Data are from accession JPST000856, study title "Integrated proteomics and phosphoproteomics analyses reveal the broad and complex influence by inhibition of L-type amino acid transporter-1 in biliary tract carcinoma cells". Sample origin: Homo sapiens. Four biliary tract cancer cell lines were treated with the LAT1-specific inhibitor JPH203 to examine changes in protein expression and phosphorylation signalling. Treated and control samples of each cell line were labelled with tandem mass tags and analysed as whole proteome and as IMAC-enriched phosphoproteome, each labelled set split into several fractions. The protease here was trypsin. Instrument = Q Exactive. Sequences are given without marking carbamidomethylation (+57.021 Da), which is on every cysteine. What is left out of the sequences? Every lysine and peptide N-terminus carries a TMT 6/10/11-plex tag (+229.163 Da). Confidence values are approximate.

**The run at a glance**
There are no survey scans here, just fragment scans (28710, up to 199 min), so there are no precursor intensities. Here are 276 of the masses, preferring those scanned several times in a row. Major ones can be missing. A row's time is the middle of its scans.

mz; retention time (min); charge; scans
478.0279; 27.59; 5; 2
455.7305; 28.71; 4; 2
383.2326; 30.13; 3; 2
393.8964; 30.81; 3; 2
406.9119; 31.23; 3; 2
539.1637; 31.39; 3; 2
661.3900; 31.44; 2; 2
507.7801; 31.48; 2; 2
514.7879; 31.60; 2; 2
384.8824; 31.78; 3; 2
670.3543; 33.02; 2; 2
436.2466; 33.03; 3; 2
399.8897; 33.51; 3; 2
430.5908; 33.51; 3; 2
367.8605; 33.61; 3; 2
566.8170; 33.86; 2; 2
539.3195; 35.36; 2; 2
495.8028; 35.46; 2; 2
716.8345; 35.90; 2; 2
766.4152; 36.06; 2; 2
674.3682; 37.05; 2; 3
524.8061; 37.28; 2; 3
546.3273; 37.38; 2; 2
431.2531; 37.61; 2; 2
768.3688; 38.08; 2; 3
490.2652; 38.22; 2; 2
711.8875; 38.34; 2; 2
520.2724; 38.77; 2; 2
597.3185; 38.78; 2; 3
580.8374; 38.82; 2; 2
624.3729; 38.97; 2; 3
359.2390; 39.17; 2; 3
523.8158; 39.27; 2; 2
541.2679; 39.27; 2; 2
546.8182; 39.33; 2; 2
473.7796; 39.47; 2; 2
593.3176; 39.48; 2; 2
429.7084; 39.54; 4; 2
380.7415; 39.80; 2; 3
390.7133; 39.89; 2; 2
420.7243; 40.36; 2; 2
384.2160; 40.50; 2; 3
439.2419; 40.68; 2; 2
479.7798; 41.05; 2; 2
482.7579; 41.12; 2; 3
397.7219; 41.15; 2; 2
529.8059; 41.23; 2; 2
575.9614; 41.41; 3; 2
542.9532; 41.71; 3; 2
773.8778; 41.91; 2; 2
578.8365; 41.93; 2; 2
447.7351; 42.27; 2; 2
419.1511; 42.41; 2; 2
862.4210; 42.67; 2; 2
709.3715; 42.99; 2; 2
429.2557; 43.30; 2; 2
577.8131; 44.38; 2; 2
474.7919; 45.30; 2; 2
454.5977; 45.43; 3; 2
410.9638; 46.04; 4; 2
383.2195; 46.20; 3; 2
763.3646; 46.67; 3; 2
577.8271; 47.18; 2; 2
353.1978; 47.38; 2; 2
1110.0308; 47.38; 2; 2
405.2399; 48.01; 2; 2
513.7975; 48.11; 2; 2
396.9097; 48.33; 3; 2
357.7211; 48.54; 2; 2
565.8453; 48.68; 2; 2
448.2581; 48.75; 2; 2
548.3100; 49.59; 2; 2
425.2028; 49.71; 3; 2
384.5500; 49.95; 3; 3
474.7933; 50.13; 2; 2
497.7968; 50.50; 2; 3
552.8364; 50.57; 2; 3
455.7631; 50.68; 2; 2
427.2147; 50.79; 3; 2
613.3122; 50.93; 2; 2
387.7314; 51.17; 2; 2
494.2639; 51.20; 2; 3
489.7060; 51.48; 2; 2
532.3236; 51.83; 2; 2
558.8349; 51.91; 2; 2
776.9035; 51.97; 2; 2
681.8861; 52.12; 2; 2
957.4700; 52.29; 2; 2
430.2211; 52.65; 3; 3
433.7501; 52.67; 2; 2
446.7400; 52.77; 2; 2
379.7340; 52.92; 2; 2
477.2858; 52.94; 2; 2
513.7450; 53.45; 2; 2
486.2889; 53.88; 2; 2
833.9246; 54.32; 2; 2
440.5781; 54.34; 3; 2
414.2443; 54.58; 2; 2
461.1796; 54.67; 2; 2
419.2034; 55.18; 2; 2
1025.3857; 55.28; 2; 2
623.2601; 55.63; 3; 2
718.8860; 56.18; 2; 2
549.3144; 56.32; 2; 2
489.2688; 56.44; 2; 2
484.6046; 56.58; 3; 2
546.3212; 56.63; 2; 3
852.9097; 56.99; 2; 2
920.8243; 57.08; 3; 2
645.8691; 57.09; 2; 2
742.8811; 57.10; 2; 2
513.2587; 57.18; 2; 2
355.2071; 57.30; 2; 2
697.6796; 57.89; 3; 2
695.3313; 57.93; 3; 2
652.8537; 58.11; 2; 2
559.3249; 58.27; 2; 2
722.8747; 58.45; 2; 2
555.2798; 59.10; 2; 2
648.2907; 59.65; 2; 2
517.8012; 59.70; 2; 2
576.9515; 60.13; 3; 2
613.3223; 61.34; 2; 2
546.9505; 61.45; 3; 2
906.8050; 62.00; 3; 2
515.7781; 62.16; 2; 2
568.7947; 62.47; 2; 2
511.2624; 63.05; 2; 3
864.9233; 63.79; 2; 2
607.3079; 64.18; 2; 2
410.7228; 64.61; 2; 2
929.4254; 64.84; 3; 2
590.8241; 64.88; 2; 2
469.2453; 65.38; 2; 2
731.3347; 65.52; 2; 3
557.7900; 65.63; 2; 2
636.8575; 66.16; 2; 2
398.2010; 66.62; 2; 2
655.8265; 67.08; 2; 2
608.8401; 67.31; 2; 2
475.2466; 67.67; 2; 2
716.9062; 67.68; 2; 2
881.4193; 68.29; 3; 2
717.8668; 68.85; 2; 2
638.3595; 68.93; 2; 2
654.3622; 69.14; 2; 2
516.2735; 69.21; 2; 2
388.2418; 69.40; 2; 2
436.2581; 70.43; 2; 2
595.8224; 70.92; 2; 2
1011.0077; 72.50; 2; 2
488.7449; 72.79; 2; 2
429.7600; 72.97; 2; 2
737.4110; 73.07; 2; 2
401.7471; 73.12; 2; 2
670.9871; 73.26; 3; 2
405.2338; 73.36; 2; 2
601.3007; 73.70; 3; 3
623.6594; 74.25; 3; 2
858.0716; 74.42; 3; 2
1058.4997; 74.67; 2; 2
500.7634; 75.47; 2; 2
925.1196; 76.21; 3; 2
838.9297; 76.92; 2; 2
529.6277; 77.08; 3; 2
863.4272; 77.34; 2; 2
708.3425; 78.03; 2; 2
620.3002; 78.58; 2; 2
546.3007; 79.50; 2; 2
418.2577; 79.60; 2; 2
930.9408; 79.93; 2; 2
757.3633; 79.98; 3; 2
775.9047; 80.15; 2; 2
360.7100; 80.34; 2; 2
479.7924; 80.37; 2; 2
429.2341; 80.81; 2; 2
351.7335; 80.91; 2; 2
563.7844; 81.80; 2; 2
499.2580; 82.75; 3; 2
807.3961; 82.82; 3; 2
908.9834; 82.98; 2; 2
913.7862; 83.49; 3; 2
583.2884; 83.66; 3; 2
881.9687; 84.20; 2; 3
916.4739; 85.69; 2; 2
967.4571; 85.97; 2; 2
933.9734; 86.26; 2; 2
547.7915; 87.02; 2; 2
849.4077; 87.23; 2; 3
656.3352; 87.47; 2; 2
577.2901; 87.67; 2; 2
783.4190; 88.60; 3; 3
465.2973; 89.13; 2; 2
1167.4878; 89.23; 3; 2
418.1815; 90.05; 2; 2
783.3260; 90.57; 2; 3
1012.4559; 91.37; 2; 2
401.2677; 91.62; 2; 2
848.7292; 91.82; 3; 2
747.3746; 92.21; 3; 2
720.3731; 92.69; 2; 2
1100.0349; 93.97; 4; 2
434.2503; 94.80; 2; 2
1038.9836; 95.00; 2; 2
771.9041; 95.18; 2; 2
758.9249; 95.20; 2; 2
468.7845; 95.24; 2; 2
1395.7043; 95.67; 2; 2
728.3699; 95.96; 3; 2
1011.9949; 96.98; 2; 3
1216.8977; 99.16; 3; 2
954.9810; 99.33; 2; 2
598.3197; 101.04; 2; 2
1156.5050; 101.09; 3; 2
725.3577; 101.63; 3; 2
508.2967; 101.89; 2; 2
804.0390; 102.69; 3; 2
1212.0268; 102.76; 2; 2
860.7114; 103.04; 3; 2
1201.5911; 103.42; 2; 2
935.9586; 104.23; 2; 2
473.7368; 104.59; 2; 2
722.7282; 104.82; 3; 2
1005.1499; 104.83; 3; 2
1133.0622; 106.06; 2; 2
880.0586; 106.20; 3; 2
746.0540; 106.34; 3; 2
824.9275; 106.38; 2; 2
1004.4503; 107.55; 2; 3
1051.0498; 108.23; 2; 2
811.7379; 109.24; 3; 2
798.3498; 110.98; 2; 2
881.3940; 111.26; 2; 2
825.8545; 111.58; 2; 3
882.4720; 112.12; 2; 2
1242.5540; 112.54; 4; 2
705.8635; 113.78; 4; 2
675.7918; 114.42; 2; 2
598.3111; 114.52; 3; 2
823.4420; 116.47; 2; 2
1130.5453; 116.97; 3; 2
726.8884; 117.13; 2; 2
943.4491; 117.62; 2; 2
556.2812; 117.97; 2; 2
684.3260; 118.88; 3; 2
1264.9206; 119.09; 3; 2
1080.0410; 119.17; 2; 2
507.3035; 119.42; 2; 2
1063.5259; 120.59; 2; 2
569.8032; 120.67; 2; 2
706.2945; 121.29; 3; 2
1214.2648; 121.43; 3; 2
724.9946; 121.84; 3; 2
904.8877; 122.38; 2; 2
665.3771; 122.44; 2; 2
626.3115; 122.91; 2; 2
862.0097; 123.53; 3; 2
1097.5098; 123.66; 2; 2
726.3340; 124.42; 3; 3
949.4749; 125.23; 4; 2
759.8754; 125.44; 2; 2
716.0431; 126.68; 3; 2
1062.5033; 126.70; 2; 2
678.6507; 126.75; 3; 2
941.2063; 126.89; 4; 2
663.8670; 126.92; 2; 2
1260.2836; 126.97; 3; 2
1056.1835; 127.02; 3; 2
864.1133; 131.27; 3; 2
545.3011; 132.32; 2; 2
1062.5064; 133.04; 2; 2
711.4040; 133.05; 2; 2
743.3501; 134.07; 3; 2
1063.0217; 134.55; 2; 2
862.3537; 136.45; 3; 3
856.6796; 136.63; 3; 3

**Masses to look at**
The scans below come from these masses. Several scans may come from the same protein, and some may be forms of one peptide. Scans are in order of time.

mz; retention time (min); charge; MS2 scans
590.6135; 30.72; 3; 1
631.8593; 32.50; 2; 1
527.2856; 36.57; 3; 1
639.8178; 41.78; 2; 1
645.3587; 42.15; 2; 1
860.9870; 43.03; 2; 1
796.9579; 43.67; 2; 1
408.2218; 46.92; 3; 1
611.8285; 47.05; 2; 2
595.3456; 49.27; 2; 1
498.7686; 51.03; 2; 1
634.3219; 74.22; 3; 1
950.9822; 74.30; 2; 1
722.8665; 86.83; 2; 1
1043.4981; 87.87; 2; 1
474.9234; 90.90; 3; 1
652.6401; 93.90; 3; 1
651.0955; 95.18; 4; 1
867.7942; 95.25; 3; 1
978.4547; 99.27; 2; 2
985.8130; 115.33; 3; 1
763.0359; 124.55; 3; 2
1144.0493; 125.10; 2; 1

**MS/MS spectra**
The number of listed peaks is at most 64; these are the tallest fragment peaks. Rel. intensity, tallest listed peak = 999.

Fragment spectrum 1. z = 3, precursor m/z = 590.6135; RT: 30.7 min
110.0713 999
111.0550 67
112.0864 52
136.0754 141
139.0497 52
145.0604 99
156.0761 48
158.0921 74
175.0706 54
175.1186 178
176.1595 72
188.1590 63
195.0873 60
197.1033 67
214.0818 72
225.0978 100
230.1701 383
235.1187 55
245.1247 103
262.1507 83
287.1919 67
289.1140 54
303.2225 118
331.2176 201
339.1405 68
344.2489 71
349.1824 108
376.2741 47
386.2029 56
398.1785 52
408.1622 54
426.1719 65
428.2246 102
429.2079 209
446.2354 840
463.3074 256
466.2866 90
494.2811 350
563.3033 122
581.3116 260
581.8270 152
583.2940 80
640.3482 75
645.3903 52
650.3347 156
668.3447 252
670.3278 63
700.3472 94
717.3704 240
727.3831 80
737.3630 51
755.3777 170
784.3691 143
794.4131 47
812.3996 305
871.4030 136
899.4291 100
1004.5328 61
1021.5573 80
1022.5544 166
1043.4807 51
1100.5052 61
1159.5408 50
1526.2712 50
Candidate: TYSSSGSSGGSHPSSR
Confidence in the match: 0.99
Next best: none
From: Abl interactor 2 (ABI2, Q9NYB9)
Assigned peaks: y1 +R at 175.1186, y2 +S at 262.1507, y3 +S at 349.1824, y4 +P at 446.2354, y5 +H at 583.2940, y6 +S at 670.3278, y8 +GG at 784.3691, y9 +S at 871.4030, b1 +T at 331.2176, b2 +Y at 494.2811, b3 +S at 581.3116, b4 +S at 668.3447, b5 +S at 755.3777, b6 +G at 812.3996, b7 +S at 899.4291, b9 +SG at 1043.4807, b10 +G at 1100.5052, y1-NH3 at 158.0921, y2-NH3 at 245.1247, y4-H2O at 428.2246, y4-NH3 at 429.2079, b3-H2O at 563.3033, b4-H2O at 650.3347, b5-H2O at 737.3630, a1 at 303.2225, a2 at 466.2866, a4 at 640.3482, a5 at 727.3831, int(SG) at 145.0604, int(SS) at 175.0706, int(SH-CO) at 197.1033, int(SH) at 225.0978, int(HP) at 235.1187, int(GSSG) at 289.1140, int(GGSH) at 339.1405, imm H at 110.0713, imm R-NH3 at 112.0864, imm Y at 136.0754, tag ion at 230.1701

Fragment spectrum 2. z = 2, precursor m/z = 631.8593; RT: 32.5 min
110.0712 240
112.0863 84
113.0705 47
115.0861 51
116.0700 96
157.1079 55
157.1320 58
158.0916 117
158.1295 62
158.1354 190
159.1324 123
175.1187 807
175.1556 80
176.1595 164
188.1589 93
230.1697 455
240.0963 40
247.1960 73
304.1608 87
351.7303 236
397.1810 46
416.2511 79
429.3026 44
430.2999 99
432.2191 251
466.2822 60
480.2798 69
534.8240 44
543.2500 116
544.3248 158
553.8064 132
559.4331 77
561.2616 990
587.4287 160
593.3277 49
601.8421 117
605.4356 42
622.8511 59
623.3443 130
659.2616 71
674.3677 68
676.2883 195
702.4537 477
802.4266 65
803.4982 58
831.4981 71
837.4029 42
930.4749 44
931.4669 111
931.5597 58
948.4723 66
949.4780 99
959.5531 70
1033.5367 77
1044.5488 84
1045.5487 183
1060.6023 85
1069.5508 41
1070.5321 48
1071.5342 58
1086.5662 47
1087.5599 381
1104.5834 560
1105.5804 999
Candidate: KDEAGER
Confidence in the match: 0.99
Next best: none
From: Polyamine-modulated factor 1-binding protein 1 (PMFBP1, Q8TBY8)
Assigned peaks: y1 +R at 175.1187, y2 +E at 304.1608, y4 +AG at 432.2191, y5 +E at 561.2616, y6 +D at 676.2883, b1 +K at 587.4287, b2 +D at 702.4537, b3 +E at 831.4981, b5 +AG at 959.5531, b5++ at 480.2798, y1-H2O at 157.1079, y1-NH3 at 158.0916, y5-H2O at 543.2500, y6-NH3 at 659.2616, a1 at 559.4331, a3 at 803.4982, a5 at 931.5597, parent-H2O++ at 622.8511, parent-NH3++ at 623.3443, imm R-NH3 at 112.0863, tag ion at 230.1697

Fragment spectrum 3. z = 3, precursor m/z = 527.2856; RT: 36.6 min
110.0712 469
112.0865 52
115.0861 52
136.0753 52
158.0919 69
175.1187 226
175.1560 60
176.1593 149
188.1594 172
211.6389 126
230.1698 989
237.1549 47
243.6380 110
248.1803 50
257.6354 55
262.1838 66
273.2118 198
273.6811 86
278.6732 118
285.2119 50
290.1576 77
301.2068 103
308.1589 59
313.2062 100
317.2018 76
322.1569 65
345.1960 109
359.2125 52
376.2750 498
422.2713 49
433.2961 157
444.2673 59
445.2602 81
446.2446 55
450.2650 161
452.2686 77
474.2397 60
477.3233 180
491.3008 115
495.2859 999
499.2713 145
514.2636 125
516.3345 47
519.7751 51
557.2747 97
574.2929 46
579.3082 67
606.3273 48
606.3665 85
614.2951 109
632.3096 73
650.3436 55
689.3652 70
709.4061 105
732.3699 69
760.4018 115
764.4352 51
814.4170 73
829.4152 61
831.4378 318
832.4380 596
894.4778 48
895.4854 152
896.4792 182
Candidate: M[Oxidation]HEATSAETK at M+1
Confidence in the match: 0.40
Next best: something else, probability 0.60
From: Ubiquitin carboxyl-terminal hydrolase 28 (USP28, Q96RU2), if the peptide is right
Assigned peaks: y1 +K at 376.2750, y2 +T at 477.3233, y3 +E at 606.3665, y5 +SA at 764.4352, b2 +M[Oxidation]H at 514.2636, b2++ at 257.6354, b3++ +E at 322.1569, b2-CH4SO at 450.2650, b3-CH4SO at 579.3082, b4-CH4SO at 650.3436, imm H at 110.0712, tag ion at 230.1698

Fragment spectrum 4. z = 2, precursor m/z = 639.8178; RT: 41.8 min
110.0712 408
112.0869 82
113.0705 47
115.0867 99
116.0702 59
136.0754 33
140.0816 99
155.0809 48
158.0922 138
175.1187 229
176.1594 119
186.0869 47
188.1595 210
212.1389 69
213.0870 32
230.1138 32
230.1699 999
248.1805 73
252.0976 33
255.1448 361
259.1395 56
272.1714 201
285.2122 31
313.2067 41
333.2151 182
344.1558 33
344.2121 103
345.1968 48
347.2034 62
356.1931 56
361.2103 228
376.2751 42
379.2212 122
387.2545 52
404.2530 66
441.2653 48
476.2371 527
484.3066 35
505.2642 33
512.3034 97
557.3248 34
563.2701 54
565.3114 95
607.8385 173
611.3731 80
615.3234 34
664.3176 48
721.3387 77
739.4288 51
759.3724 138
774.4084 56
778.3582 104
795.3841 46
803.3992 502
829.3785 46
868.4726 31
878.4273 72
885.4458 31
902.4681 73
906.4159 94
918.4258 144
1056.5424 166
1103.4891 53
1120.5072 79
Candidate: MN[Deamidated]STGGQTPR
Confidence in the match: 0.99
Next best: none
From: Protein IWS1 homolog (IWS1, Q96ST2)
Assigned peaks: y1 +R at 175.1187, y2 +P at 272.1714, y6 at 615.3234, y8 +ST at 803.3992, y9 +N[Deamidated] at 918.4258, b1 +M at 361.2103, b2 +N[Deamidated] at 476.2371, b3 +S at 563.2701, b4 +T at 664.3176, b5 +G at 721.3387, b6 +G at 778.3582, b7 +Q at 906.4159, y1-NH3 at 158.0922, y2-NH3 at 255.1448, y3-NH3 at 356.1931, a1 at 333.2151, a7 at 878.4273, int(TGGQ) at 344.1558, imm R-NH3 at 112.0869, tag ion at 230.1699

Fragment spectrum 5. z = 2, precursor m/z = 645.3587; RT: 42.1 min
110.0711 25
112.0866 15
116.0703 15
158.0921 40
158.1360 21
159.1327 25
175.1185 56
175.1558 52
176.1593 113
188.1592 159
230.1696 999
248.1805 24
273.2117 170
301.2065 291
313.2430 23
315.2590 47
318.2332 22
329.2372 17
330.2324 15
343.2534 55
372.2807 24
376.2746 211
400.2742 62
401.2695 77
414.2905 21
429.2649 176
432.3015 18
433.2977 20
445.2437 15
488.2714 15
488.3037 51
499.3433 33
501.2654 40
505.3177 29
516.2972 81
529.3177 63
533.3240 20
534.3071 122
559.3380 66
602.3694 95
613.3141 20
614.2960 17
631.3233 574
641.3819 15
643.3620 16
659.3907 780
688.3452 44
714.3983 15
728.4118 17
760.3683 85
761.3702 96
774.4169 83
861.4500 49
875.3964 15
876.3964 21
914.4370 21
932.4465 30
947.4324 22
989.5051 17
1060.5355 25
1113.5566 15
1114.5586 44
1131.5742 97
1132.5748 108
Candidate: AQSN[Deamidated]GPEK
Confidence in the match: 0.99
Next best: none
From: Afadin (AFDN, P55196)
Assigned peaks: y1 +K at 376.2746, y2 +E at 505.3177, y3 +P at 602.3694, y4 +G at 659.3907, y5 +N[Deamidated] at 774.4169, y6 +S at 861.4500, y7 +Q at 989.5051, b1 +A at 301.2065, b2 +Q at 429.2649, b3 +S at 516.2972, b4 +N[Deamidated] at 631.3233, b5 +G at 688.3452, b7 +PE at 914.4370, y4-H2O at 641.3819, b4-H2O at 613.3141, b4-NH3 at 614.2960, a1 at 273.2117, a2 at 401.2695, a3 at 488.3037, tag ion at 230.1696

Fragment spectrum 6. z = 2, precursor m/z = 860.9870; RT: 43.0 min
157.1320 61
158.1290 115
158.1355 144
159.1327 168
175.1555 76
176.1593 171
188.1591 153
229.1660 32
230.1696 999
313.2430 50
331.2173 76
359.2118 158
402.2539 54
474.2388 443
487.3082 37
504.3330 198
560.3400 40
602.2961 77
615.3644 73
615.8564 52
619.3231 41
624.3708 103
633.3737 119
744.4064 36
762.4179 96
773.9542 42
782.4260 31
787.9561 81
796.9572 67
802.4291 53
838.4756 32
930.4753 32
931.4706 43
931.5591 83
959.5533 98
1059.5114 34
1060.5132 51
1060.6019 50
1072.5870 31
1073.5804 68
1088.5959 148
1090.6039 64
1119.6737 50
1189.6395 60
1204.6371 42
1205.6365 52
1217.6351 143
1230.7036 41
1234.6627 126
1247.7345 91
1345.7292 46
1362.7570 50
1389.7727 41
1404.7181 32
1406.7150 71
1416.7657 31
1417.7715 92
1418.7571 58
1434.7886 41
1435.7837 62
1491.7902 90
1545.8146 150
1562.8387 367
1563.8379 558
Candidate: EDQKEEKQ
Confidence in the match: 0.99
Next best: none
From: Stress-70 protein, mitochondrial (HSPA9, P38646)
Assigned peaks: y2 +KQ at 504.3330, y3 +E at 633.3737, y4 +E at 762.4179, y5 +K at 1119.6737, y5++ at 560.3400, y6 +Q at 1247.7345, y6++ at 624.3708, y7 +D at 1362.7570, b1 +E at 359.2118, b2 +D at 474.2388, b3 +Q at 602.2961, b4 +K at 959.5533, b5 +E at 1088.5959, b6 +E at 1217.6351, b7++ +K at 787.9561, y2-NH3 at 487.3082, y3-H2O at 615.3644, y4-H2O at 744.4064, y6-NH3 at 1230.7036, y6-NH3++ at 615.8564, y7-NH3 at 1345.7292, a1 at 331.2173, a4 at 931.5591, a5 at 1060.6019, a6 at 1189.6395, tag ion at 230.1696

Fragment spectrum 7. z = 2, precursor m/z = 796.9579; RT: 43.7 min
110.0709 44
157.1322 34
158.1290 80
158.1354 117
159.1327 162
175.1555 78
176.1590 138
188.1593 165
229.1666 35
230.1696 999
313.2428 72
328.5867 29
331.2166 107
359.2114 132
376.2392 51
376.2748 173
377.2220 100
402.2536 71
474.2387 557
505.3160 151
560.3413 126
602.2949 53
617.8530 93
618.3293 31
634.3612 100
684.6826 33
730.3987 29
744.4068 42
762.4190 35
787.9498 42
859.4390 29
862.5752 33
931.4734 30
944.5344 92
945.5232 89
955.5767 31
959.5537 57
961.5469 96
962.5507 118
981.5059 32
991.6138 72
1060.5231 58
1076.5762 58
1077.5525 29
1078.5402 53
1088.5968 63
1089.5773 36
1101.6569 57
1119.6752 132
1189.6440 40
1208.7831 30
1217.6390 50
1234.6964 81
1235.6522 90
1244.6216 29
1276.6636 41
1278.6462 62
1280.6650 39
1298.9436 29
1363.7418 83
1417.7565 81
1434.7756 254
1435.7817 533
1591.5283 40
Relative to scan 6, this peptide measures about 128.06 Da lighter. Recurring here: that scan's b1, b2, b3, b4, b5 and b6. Shifted by that mass: that scan's y2 to 376.2748 (y1 here), y3 to 505.3160 (y2 here), y4 to 634.3612 (y3 here), y5 to 991.6138 (y4 here), y6 to 1119.6752 (y5 here).
Candidate: EDQKEEK
Confidence in the match: 0.99
Next best: none
From: Stress-70 protein, mitochondrial (HSPA9, P38646)
Assigned peaks: y1 +K at 376.2748, y2 +E at 505.3160, y3 +E at 634.3612, y4 +K at 991.6138, y5 +Q at 1119.6752, y5++ at 560.3413, y6 +D at 1234.6964, y6++ at 617.8530, b1 +E at 359.2114, b2 +D at 474.2387, b3 +Q at 602.2949, b4 +K at 959.5537, b5 +E at 1088.5968, b6 +E at 1217.6390, y5-H2O at 1101.6569, a1 at 331.2166, a6 at 1189.6440, parent-H2O++ at 787.9498, int(QKEE) at 744.4068, tag ion at 230.1696

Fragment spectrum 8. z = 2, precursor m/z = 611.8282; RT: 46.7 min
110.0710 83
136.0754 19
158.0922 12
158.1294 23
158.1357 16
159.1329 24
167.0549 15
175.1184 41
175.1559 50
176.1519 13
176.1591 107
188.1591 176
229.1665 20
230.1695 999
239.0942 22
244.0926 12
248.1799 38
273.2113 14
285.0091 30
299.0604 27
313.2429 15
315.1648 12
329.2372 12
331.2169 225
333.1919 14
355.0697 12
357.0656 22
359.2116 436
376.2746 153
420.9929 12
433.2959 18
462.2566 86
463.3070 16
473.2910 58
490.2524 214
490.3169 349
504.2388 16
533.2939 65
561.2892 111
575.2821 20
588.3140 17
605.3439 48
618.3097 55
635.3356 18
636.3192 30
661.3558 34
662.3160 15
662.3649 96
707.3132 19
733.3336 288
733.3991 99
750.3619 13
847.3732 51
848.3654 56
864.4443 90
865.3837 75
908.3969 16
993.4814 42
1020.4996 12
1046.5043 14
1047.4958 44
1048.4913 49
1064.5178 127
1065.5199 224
Candidate: EMAGDNK
Confidence in the match: 0.99
Next best: none
From: Stress-70 protein, mitochondrial (HSPA9, P38646)
Assigned peaks: y1 +K at 376.2746, y2 +N at 490.3169, y3 +D at 605.3439, y4 +G at 662.3649, y5 +A at 733.3991, y6 +M at 864.4443, b1 +E at 359.2116, b2 +M at 490.2524, b3 +A at 561.2892, b4 +G at 618.3097, b5 +D at 733.3336, b6 +N at 847.3732, y2-NH3 at 473.2910, y3-NH3 at 588.3140, a1 at 331.2169, a2 at 462.2566, a3 at 533.2939, int(AGD) at 244.0926, tag ion at 230.1695

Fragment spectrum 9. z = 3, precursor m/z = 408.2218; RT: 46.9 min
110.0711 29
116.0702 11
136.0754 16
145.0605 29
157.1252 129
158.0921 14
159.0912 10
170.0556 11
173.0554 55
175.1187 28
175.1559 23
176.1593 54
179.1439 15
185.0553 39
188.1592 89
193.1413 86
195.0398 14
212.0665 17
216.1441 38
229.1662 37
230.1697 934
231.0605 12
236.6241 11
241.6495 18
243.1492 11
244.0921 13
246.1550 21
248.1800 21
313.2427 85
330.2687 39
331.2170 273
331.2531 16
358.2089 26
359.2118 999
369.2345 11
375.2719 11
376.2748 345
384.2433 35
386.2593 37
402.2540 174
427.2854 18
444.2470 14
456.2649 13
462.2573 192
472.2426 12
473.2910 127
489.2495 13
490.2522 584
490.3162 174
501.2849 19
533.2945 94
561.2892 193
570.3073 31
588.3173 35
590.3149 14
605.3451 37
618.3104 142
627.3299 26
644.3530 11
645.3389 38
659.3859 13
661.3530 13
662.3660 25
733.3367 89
The same neutral mass as scan 8, at another charge and at about the same time. Recurring here: scan 8's b2, b3, b4, b5, y1, y2, y3 and y4.
Candidate: EMAGDNK
Confidence in the match: 0.99
Next best: none
From: Stress-70 protein, mitochondrial (HSPA9, P38646)
Assigned peaks: y1 +K at 376.2748, y2 +N at 490.3162, y3 +D at 605.3451, y4 +G at 662.3660, b1 +E at 359.2118, b2 +M at 490.2522, b3 +A at 561.2892, b4 +G at 618.3104, b5 +D at 733.3367, y2-NH3 at 473.2910, y3-NH3 at 588.3173, y4-H2O at 644.3530, y4-NH3 at 645.3389, b2-H2O at 472.2426, a1 at 331.2170, a2 at 462.2573, a3 at 533.2945, a4 at 590.3149, int(GD-CO) at 145.0605, int(GD) at 173.0554, int(AGD) at 244.0921, tag ion at 230.1697

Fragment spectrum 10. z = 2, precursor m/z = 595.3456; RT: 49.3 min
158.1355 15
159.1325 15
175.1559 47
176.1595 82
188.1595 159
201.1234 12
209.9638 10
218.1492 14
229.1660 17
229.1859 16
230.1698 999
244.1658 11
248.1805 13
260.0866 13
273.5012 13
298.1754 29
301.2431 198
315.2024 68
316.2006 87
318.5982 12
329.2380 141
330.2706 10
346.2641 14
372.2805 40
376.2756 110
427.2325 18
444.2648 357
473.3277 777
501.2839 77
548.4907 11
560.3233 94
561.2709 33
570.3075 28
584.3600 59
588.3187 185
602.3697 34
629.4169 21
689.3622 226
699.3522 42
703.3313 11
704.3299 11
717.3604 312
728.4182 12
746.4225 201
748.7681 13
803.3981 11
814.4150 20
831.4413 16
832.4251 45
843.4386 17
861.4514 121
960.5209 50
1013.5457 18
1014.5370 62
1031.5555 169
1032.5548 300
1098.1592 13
Candidate: VDGSEPK
Confidence in the match: 0.99
Next best: none
From: Lysine--tRNA ligase (KARS1, Q15046)
Assigned peaks: y1 +K at 376.2756, y2 +P at 473.3277, y3 +E at 602.3697, y5 +GS at 746.4225, y6 +D at 861.4514, b1 +V at 329.2380, b2 +D at 444.2648, b3 +G at 501.2839, b4 +S at 588.3187, b5 +E at 717.3604, b6 +P at 814.4150, y3-H2O at 584.3600, y5-H2O at 728.4182, y6-H2O at 843.4386, b4-H2O at 570.3075, b5-H2O at 699.3522, a1 at 301.2431, a4 at 560.3233, a5 at 689.3622, int(DGS) at 260.0866, tag ion at 230.1698

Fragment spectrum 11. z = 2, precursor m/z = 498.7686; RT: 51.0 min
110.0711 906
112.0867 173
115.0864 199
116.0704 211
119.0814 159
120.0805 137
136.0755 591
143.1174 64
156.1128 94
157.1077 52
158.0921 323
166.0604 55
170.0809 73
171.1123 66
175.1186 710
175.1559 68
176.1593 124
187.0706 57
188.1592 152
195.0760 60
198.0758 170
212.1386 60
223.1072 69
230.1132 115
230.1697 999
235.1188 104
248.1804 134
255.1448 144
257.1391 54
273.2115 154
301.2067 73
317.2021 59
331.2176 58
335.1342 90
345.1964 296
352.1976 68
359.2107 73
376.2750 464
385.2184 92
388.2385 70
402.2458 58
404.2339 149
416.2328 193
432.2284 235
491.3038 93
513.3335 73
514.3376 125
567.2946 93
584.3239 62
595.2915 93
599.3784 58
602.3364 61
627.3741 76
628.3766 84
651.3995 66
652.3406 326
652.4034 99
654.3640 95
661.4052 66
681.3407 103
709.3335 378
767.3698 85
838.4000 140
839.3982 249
Candidate: DSYGGLR
Confidence in the match: 0.90
Next best: none
From: Ubiquitin carboxyl-terminal hydrolase 28 (USP28, Q96RU2)
Assigned peaks: y1 +R at 175.1186, y4 +GGL at 402.2458, y6 +SY at 652.3406, b1 +D at 345.1964, b2 +S at 432.2284, b3 +Y at 595.2915, b5 +GG at 709.3335, y1-H2O at 157.1077, y1-NH3 at 158.0921, y4-NH3 at 385.2184, a1 at 317.2021, a2 at 404.2339, a3 at 567.2946, a5 at 681.3407, imm R-NH3 at 112.0867, imm Y at 136.0755, tag ion at 230.1697

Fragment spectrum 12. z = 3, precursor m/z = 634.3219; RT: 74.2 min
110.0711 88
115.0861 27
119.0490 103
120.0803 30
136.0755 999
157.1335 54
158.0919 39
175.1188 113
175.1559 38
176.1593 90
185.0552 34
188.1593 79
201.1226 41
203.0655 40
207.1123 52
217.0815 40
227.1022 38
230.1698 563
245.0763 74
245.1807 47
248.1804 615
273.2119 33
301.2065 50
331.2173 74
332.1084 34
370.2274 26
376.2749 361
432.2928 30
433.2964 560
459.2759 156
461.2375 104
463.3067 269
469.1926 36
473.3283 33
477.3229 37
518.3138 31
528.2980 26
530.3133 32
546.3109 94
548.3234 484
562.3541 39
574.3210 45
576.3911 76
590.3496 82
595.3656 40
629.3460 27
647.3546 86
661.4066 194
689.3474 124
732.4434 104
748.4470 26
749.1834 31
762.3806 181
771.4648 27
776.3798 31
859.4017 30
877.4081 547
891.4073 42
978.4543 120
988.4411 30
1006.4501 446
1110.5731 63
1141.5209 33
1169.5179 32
Candidate: TQSTDDEYALDGK
Confidence in the match: 0.99
Next best: none
From: Rho GTPase-activating protein 5 (ARHGAP5, Q13017)
Assigned peaks: y1 +K at 376.2749, y2 +G at 433.2964, y3 +D at 548.3234, y4 +L at 661.4066, y5 +A at 732.4434, b1 +T at 331.2173, b2 +Q at 459.2759, b3 +S at 546.3109, b4 +T at 647.3546, b5 +D at 762.3806, b6 +D at 877.4081, b7 +E at 1006.4501, b8 +Y at 1169.5179, y3-H2O at 530.3133, b3-H2O at 528.2980, b4-H2O at 629.3460, b6-H2O at 859.4017, b7-H2O at 988.4411, a3 at 518.3138, a7 at 978.4543, a8 at 1141.5209, int(TD) at 217.0815, int(DE) at 245.0763, int(TDD) at 332.1084, imm Y at 136.0755, tag ion at 230.1698

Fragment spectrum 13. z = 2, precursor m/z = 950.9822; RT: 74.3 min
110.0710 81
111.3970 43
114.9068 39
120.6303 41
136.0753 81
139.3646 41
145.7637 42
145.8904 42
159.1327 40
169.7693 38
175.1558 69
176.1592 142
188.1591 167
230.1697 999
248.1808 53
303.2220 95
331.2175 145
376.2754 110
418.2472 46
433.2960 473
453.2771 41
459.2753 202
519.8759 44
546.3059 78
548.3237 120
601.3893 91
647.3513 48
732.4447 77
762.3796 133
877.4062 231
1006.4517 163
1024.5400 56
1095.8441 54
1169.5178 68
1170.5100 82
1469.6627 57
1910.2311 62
The same neutral mass as scan 12, in a different charge state and at about the same time. Shared peaks include scan 12's b5, b6, b7, b8, y1, y2, y3 and y5.
Candidate: TQSTDDEYALDGK
Confidence in the match: 0.99
Next best: none
From: Rho GTPase-activating protein 5 (ARHGAP5, Q13017)
Assigned peaks: y1 +K at 376.2754, y2 +G at 433.2960, y3 +D at 548.3237, y5 +AL at 732.4447, y7 +EY at 1024.5400, b1 +T at 331.2175, b2 +Q at 459.2753, b3 +S at 546.3059, b4 +T at 647.3513, b5 +D at 762.3796, b6 +D at 877.4062, b7 +E at 1006.4517, b8 +Y at 1169.5178, a1 at 303.2220, imm Y at 136.0753, tag ion at 230.1697

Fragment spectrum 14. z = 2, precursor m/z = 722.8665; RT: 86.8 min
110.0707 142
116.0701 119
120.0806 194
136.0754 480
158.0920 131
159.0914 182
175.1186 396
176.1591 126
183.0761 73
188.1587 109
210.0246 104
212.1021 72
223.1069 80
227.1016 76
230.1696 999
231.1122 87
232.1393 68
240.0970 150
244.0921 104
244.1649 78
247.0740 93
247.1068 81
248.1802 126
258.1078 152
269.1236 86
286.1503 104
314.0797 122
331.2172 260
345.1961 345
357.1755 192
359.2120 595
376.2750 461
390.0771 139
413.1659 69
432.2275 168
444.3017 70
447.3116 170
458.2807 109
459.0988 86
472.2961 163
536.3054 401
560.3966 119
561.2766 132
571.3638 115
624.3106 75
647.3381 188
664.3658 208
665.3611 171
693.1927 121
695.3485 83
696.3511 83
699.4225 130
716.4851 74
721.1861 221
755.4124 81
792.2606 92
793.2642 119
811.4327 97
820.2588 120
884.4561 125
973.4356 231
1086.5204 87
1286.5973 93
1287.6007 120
Candidate: ELPGEEAWER
Confidence in the match: 0.99
Next best: none
From: Protein KHNYN (KHNYN, O15037)
Assigned peaks: y1 +R at 175.1186, y4 +AWE at 561.2766, y8 at 973.4356, y9 +L at 1086.5204, b1 +E at 359.2120, b2 +L at 472.2961, b5 +PGE at 755.4124, b6 +E at 884.4561, y1-NH3 at 158.0920, y2-H2O at 286.1503, a1 at 331.2172, a2 at 444.3017, int(PGEE) at 413.1659, imm W at 159.0914, tag ion at 230.1696

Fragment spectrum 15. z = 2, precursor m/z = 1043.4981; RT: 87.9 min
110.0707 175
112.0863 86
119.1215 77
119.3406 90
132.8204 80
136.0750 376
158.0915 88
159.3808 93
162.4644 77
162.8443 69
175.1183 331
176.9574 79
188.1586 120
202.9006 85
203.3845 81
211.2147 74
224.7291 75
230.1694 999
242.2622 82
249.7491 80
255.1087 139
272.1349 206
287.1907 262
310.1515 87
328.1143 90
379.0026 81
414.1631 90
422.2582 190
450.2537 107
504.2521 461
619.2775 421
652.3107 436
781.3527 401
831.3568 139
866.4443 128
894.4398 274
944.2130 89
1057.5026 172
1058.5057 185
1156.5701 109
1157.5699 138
Candidate: GYSDEIYVVPDDSQNR
Confidence in the match: 0.99
Next best: none
From: Rho GTPase-activating protein 5 (ARHGAP5, Q13017)
Assigned peaks: y1 +R at 175.1183, y4 +SQN at 504.2521, y5 +D at 619.2775, y7 +PD at 831.3568, b1 +G at 287.1907, b2 +Y at 450.2537, b4 +SD at 652.3107, b5 +E at 781.3527, b6 +I at 894.4398, b7 +Y at 1057.5026, b8 +V at 1156.5701, y1-NH3 at 158.0915, y2-NH3 at 272.1349, a2 at 422.2582, a6 at 866.4443, int(PDD) at 328.1143, imm R-NH3 at 112.0863, imm Y at 136.0750, tag ion at 230.1694, b7 isotope at 1058.5057, b8 isotope at 1157.5699

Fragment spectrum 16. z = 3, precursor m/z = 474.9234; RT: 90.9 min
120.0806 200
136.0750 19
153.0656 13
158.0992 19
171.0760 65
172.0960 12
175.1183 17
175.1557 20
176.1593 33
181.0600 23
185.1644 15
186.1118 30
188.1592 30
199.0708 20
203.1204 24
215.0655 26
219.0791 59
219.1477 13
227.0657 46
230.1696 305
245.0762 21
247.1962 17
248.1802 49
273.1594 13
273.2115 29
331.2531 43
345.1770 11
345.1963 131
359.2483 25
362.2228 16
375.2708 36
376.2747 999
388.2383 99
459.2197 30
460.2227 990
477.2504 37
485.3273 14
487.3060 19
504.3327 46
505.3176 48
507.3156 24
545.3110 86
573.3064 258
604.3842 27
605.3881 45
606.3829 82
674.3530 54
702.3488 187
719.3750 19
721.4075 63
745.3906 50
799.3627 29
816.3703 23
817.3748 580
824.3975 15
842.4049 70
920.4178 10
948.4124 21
Candidate: DDIEN[Deamidated]MVK
Confidence in the match: 0.99
Next best: none
From: Stress-70 protein, mitochondrial (HSPA9, P38646)
Assigned peaks: y1 +K at 376.2747, y3 +MV at 606.3829, y4 +N[Deamidated] at 721.4075, b1 +D at 345.1963, b2 +D at 460.2227, b3 +I at 573.3064, b4 +E at 702.3488, b5 +N[Deamidated] at 817.3748, b6 +M at 948.4124, y1-NH3 at 359.2483, b5-H2O at 799.3627, a3 at 545.3110, a4 at 674.3530, a6 at 920.4178, int(EN[Deamidated]-H2O) at 227.0657, int(EN[Deamidated]) at 245.0762, tag ion at 230.1696

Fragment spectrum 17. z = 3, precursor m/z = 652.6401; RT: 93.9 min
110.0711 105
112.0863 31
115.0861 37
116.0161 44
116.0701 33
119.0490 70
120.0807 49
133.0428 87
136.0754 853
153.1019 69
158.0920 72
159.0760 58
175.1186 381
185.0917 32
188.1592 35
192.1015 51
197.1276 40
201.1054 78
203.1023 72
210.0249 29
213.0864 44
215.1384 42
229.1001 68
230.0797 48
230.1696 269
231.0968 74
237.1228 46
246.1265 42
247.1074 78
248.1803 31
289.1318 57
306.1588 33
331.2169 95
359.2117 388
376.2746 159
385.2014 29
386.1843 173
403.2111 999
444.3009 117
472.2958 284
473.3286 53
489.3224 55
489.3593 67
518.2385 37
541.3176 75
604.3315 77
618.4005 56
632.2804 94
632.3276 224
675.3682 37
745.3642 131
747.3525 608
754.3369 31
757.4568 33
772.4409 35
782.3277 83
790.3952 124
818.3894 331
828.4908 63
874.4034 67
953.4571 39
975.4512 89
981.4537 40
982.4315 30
Candidate: EICN[Deamidated]AYTELNDPMR
Confidence in the match: 0.99
Next best: none
From: Lysine--tRNA ligase (KARS1, Q15046)
Assigned peaks: y1 +R at 175.1186, y2 +M at 306.1588, y3 +P at 403.2111, y4 +D at 518.2385, y5 +N at 632.2804, y6 +L at 745.3642, y7 +E at 874.4034, y8 +T at 975.4512, b1 +E at 359.2117, b2 +I at 472.2958, b3 +C at 632.3276, b4 +N[Deamidated] at 747.3525, b5 +A at 818.3894, b6 +Y at 981.4537, y1-NH3 at 158.0920, y2-NH3 at 289.1318, y3-H2O at 385.2014, y3-NH3 at 386.1843, a1 at 331.2169, a2 at 444.3009, a3 at 604.3315, a5 at 790.3952, a6 at 953.4571, int(DP-CO) at 185.0917, int(PM-CO) at 201.1054, int(TE-CO) at 203.1023, int(DP) at 213.0864, int(PM) at 229.1001, int(TE) at 231.0968, imm R-NH3 at 112.0863, imm C(cam) at 133.0428, imm Y at 136.0754, tag ion at 230.1696

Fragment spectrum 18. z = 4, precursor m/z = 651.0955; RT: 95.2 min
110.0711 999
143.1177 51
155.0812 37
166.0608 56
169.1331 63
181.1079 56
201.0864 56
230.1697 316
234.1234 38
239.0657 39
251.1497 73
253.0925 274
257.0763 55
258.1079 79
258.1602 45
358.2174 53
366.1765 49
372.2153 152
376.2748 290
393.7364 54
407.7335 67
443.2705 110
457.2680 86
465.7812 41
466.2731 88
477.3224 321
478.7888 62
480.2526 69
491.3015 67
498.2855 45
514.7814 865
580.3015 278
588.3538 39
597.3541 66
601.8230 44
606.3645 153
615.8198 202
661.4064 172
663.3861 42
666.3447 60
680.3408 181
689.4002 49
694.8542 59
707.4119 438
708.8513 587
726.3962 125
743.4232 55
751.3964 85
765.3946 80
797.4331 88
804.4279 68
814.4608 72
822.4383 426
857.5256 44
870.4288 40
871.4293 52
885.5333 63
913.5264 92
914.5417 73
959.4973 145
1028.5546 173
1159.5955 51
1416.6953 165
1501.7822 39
Candidate: ERVEAVN[Deamidated]MAEGIIHDTETK
Confidence in the match: 0.98
Next best: none
From: Stress-70 protein, mitochondrial (HSPA9, P38646)
Assigned peaks: y1 +K at 376.2748, y2 +T at 477.3224, y3 +E at 606.3645, y4 +T at 707.4119, y5 +D at 822.4383, y6 +H at 959.4973, y6++ at 480.2526, b2++ +ER at 258.1602, b4 +VE at 743.4232, b4++ at 372.2153, b5 +A at 814.4608, b5++ at 407.7335, b6 +V at 913.5264, b6++ at 457.2680, b7 +N[Deamidated] at 1028.5546, b7++ at 514.7814, b8 +M at 1159.5955, b8++ at 580.3015, b9++ +A at 615.8198, b10++ +E at 680.3408, b11 +G at 1416.6953, b11++ at 708.8513, b12++ +I at 765.3946, y3-H2O at 588.3538, y4-H2O at 689.4002, y5-H2O at 804.4279, b2-NH3 at 498.2855, b3-NH3 at 597.3541, b4-NH3 at 726.3962, b5-NH3 at 797.4331, a6 at 885.5333, int(EA) at 201.0864, int(IH) at 251.1497, int(HD) at 253.0925, int(AEG) at 258.1079, int(IHD) at 366.1765, imm H at 110.0711, tag ion at 230.1697

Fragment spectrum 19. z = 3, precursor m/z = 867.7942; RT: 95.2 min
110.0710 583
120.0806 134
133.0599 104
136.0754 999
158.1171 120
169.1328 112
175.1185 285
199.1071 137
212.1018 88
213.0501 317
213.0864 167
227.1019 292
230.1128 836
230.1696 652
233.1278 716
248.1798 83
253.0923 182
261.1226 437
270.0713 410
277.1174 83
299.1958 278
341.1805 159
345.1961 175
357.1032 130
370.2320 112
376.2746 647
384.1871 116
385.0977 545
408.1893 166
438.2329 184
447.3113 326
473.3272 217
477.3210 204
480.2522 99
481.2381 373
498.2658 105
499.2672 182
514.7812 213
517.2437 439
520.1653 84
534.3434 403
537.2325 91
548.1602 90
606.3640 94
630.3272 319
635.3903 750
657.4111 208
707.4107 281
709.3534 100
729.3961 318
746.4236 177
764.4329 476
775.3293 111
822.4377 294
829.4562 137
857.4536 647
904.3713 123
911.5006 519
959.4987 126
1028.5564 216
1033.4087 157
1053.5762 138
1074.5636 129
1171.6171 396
Same neutral mass as scan 18, at another charge and at about the same time. Shared peaks include scan 18's b7++, y1, y2, y3, y4, y5, y6 and y6++.
Candidate: ERVEAVN[Deamidated]MAEGIIHDTETK
Confidence in the match: 0.55
Next best: something else, probability 0.45
From: Stress-70 protein, mitochondrial (HSPA9, P38646), if the peptide is right
Assigned peaks: y1 +K at 376.2746, y2 +T at 477.3210, y3 +E at 606.3640, y4 +T at 707.4107, y5 +D at 822.4377, y6 +H at 959.4987, y6++ at 480.2522, b7 at 1028.5564, b7++ at 514.7812, imm H at 110.0710, tag ion at 230.1696

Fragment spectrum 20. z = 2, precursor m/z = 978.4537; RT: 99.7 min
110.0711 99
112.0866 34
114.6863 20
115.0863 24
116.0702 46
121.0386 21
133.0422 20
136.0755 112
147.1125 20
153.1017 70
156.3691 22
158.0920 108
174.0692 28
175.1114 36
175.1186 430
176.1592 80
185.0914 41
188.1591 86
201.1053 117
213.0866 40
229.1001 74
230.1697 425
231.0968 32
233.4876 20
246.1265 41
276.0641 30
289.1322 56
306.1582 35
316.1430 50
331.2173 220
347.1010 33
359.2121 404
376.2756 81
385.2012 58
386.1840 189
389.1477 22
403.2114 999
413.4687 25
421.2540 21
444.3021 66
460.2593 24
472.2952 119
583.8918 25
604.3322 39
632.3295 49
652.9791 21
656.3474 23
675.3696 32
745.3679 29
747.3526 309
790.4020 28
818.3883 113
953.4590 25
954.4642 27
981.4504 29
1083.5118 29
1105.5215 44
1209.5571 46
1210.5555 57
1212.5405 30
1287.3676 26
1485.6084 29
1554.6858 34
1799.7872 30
Same neutral mass as scan 17, at another charge, but 6 min later. Recurring here: scan 17's b3, b4, b5, b6, y1, y2, y3 and y6.
Candidate: EICN[Deamidated]AYTELNDPMR
Confidence in the match: 0.99
Next best: none
From: Lysine--tRNA ligase (KARS1, Q15046)
Assigned peaks: y1 +R at 175.1186, y2 +M at 306.1582, y3 +P at 403.2114, y6 +LND at 745.3679, y10 at 1209.5571, b1 +E at 359.2121, b2 +I at 472.2952, b3 +C at 632.3295, b4 +N[Deamidated] at 747.3526, b5 +A at 818.3883, b6 +Y at 981.4504, y1-NH3 at 158.0920, y2-NH3 at 289.1322, y3-H2O at 385.2012, y3-NH3 at 386.1840, a1 at 331.2173, a2 at 444.3021, a3 at 604.3322, a6 at 953.4590, int(DP-CO) at 185.0914, int(PM-CO) at 201.1053, int(DP) at 213.0866, int(PM) at 229.1001, int(TE) at 231.0968, int(CN[Deamidated]) at 276.0641, int(CN[Deamidated]A) at 347.1010, int(ICN[Deamidated]) at 389.1477, imm R-NH3 at 112.0866, imm C(cam) at 133.0422, imm Y at 136.0755, tag ion at 230.1697, a6 isotope at 954.4642, y10 isotope at 1210.5555

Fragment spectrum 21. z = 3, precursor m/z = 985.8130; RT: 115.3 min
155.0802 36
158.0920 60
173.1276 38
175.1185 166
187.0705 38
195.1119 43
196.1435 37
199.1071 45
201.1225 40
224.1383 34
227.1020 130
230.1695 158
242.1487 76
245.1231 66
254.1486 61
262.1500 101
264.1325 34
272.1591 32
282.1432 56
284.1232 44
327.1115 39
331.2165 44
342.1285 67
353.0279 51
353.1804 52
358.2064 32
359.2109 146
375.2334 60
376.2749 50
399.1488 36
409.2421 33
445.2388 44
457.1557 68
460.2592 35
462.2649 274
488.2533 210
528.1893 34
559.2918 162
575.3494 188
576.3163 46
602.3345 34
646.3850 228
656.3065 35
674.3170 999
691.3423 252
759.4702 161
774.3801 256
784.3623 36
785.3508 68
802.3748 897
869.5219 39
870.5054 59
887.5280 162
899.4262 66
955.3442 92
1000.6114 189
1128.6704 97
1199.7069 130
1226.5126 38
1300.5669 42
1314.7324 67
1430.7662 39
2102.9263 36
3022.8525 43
Candidate: EEADQPPSCGPEDDAQLQLALSLSR
Confidence in the match: 0.99
Next best: none
From: Epsin-1 (EPN1, Q9Y6I3)
Assigned peaks: y1 +R at 175.1185, y2 +S at 262.1500, y3 +L at 375.2334, y4 +S at 462.2649, y5 +L at 575.3494, y6 +A at 646.3850, y7 +L at 759.4702, y8 +Q at 887.5280, y9 +L at 1000.6114, y10 +Q at 1128.6704, y11 +A at 1199.7069, y12 +D at 1314.7324, b1 +E at 359.2109, b2 +E at 488.2533, b3 +A at 559.2918, b4 +D at 674.3170, b5 +Q at 802.3748, b6 +P at 899.4262, b10 at 1300.5669, y1-NH3 at 158.0920, y2-NH3 at 245.1231, y3-NH3 at 358.2064, y4-NH3 at 445.2388, y8-H2O at 869.5219, y8-NH3 at 870.5054, b4-H2O at 656.3065, b5-H2O at 784.3623, b5-NH3 at 785.3508, b9-NH3 at 1226.5126, a1 at 331.2165, a2 at 460.2592, a5 at 774.3801, int(GP) at 155.0802, int(LS-CO) at 173.1276, int(AD) at 187.0705, int(PP) at 195.1119, int(PE-CO) at 199.1071, int(LS) at 201.1225, int(PE) at 227.1020, int(QL) at 242.1487, int(ALS-H2O) at 254.1486, int(PPS-H2O) at 264.1325, int(ALS) at 272.1591, int(PPS) at 282.1432, int(GPE) at 284.1232, int(PED) at 342.1285, int(GPED) at 399.1488, int(PEDD) at 457.1557, int(PEDDA) at 528.1893, tag ion at 230.1695

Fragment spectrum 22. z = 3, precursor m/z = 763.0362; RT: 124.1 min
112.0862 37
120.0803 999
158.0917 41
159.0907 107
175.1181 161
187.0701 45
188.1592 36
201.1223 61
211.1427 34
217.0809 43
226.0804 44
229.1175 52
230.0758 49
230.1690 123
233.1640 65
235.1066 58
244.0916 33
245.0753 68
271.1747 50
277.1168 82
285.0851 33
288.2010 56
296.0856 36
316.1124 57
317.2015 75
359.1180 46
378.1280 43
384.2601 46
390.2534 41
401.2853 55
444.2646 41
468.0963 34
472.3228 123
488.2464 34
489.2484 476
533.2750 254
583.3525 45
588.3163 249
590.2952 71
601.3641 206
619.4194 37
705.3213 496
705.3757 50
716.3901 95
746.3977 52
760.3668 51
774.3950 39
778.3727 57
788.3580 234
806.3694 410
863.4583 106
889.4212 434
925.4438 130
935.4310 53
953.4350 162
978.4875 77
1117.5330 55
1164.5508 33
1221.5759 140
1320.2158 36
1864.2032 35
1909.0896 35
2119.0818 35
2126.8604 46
Candidate: STN[Deamidated]GDTFLGGEDFDQ[Deamidated]ALLR
Confidence in the match: 0.80
Next best: something else, probability 0.20
From: Stress-70 protein, mitochondrial (HSPA9, P38646), if the peptide is right
Assigned peaks: y1 +R at 175.1181, y2 +L at 288.2010, y3 +L at 401.2853, y4 +A at 472.3228, y5 +Q[Deamidated] at 601.3641, y6 +D at 716.3901, y7 +F at 863.4583, y8 +D at 978.4875, y10 +GE at 1164.5508, y11 +G at 1221.5759, y17++ at 935.4310, b1 +S at 317.2015, b3 +TN[Deamidated] at 533.2750, b4 +G at 590.2952, b5 +D at 705.3213, b6 +T at 806.3694, b7 +F at 953.4350, y1-NH3 at 158.0917, y2-NH3 at 271.1747, y3-NH3 at 384.2601, b6-H2O at 788.3580, a2 at 390.2534, a6 at 778.3727, a7 at 925.4438, int(GE) at 187.0701, int(TN[Deamidated]) at 217.0809, int(GGE-H2O) at 226.0804, int(GGE) at 244.0916, int(ED) at 245.0753, int(DQ[Deamidated]A) at 316.1124, int(GGED) at 359.1180, int(DFD) at 378.1280, imm R-NH3 at 112.0862, imm F at 120.0803, tag ion at 230.1690

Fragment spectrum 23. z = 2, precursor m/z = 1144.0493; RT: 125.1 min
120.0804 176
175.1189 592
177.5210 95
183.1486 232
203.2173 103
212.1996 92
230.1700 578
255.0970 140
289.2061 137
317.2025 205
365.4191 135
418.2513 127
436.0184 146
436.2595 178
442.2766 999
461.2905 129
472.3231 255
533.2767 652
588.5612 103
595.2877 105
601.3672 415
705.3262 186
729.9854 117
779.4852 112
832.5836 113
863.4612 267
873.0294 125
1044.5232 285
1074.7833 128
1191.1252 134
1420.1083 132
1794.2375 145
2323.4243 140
Candidate: STN[Deamidated]GDTFLGGEDFDQ[Deamidated]ALLR
Confidence in the match: 0.90
Next best: none
From: Stress-70 protein, mitochondrial (HSPA9, P38646)
Assigned peaks: y1 +R at 175.1189, y4 +ALL at 472.3231, y5 +Q[Deamidated] at 601.3672, y7 +FD at 863.4612, b1 +S at 317.2025, b2 +T at 418.2513, b3 +N[Deamidated] at 533.2767, b5 +GD at 705.3262, a1 at 289.2061, imm F at 120.0804, tag ion at 230.1700

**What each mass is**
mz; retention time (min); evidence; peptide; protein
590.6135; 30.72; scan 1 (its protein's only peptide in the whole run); TYSSSGSSGGSHPSSR; ABI2 (rests on one peptide)
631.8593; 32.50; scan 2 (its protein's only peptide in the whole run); KDEAGER; PMFBP1 (rests on one peptide)
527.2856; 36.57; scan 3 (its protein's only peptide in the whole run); M[Oxidation]HEATSAETK at M+1 (only a guess); USP28, if the peptide is right (rests on one peptide)
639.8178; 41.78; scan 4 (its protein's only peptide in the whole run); MN[Deamidated]STGGQTPR; IWS1 (rests on one peptide)
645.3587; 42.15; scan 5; AQSN[Deamidated]GPEK; AFDN
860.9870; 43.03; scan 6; EDQKEEKQ; HSPA9
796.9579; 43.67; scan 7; EDQKEEK; HSPA9
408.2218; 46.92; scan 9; EMAGDNK; HSPA9
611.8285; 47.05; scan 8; EMAGDNK; HSPA9
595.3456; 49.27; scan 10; VDGSEPK; KARS1
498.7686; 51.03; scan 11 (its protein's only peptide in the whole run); DSYGGLR; USP28 (rests on one peptide)
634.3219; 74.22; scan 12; TQSTDDEYALDGK; ARHGAP5
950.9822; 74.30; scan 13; TQSTDDEYALDGK; ARHGAP5
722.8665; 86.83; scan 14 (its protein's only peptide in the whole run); ELPGEEAWER; KHNYN (rests on one peptide)
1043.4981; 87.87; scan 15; GYSDEIYVVPDDSQNR; ARHGAP5
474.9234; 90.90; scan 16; DDIEN[Deamidated]MVK; HSPA9
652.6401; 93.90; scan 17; EICN[Deamidated]AYTELNDPMR; KARS1
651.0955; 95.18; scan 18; ERVEAVN[Deamidated]MAEGIIHDTETK; HSPA9
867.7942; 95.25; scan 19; ERVEAVN[Deamidated]MAEGIIHDTETK (uncertain); HSPA9, if the peptide is right
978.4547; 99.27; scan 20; EICN[Deamidated]AYTELNDPMR; KARS1
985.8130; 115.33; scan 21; EEADQPPSCGPEDDAQLQLALSLSR; EPN1
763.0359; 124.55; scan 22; STN[Deamidated]GDTFLGGEDFDQ[Deamidated]ALLR (uncertain); HSPA9, if the peptide is right
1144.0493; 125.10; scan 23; STN[Deamidated]GDTFLGGEDFDQ[Deamidated]ALLR; HSPA9

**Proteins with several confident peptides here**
- Scans 6, 7, 8, 9, 16, 18 and 23: 6 peptides of Stress-70 protein, mitochondrial (HSPA9, P38646). These scans cover residues 266-284, 492-498, 556-563, 577-595 and 672-679 of its 679 residues. Scans 19 and 22 may belong here too.
- Scans 10, 17 and 20: 2 peptides of Lysine--tRNA ligase (KARS1, Q15046). These scans cover residues 11-17 and 494-507 of its 597 residues.
- Scans 12, 13 and 15: 2 peptides of Rho GTPase-activating protein 5 (ARHGAP5, Q13017). These scans cover residues 616-628 and 1103-1118 of its 1502 residues.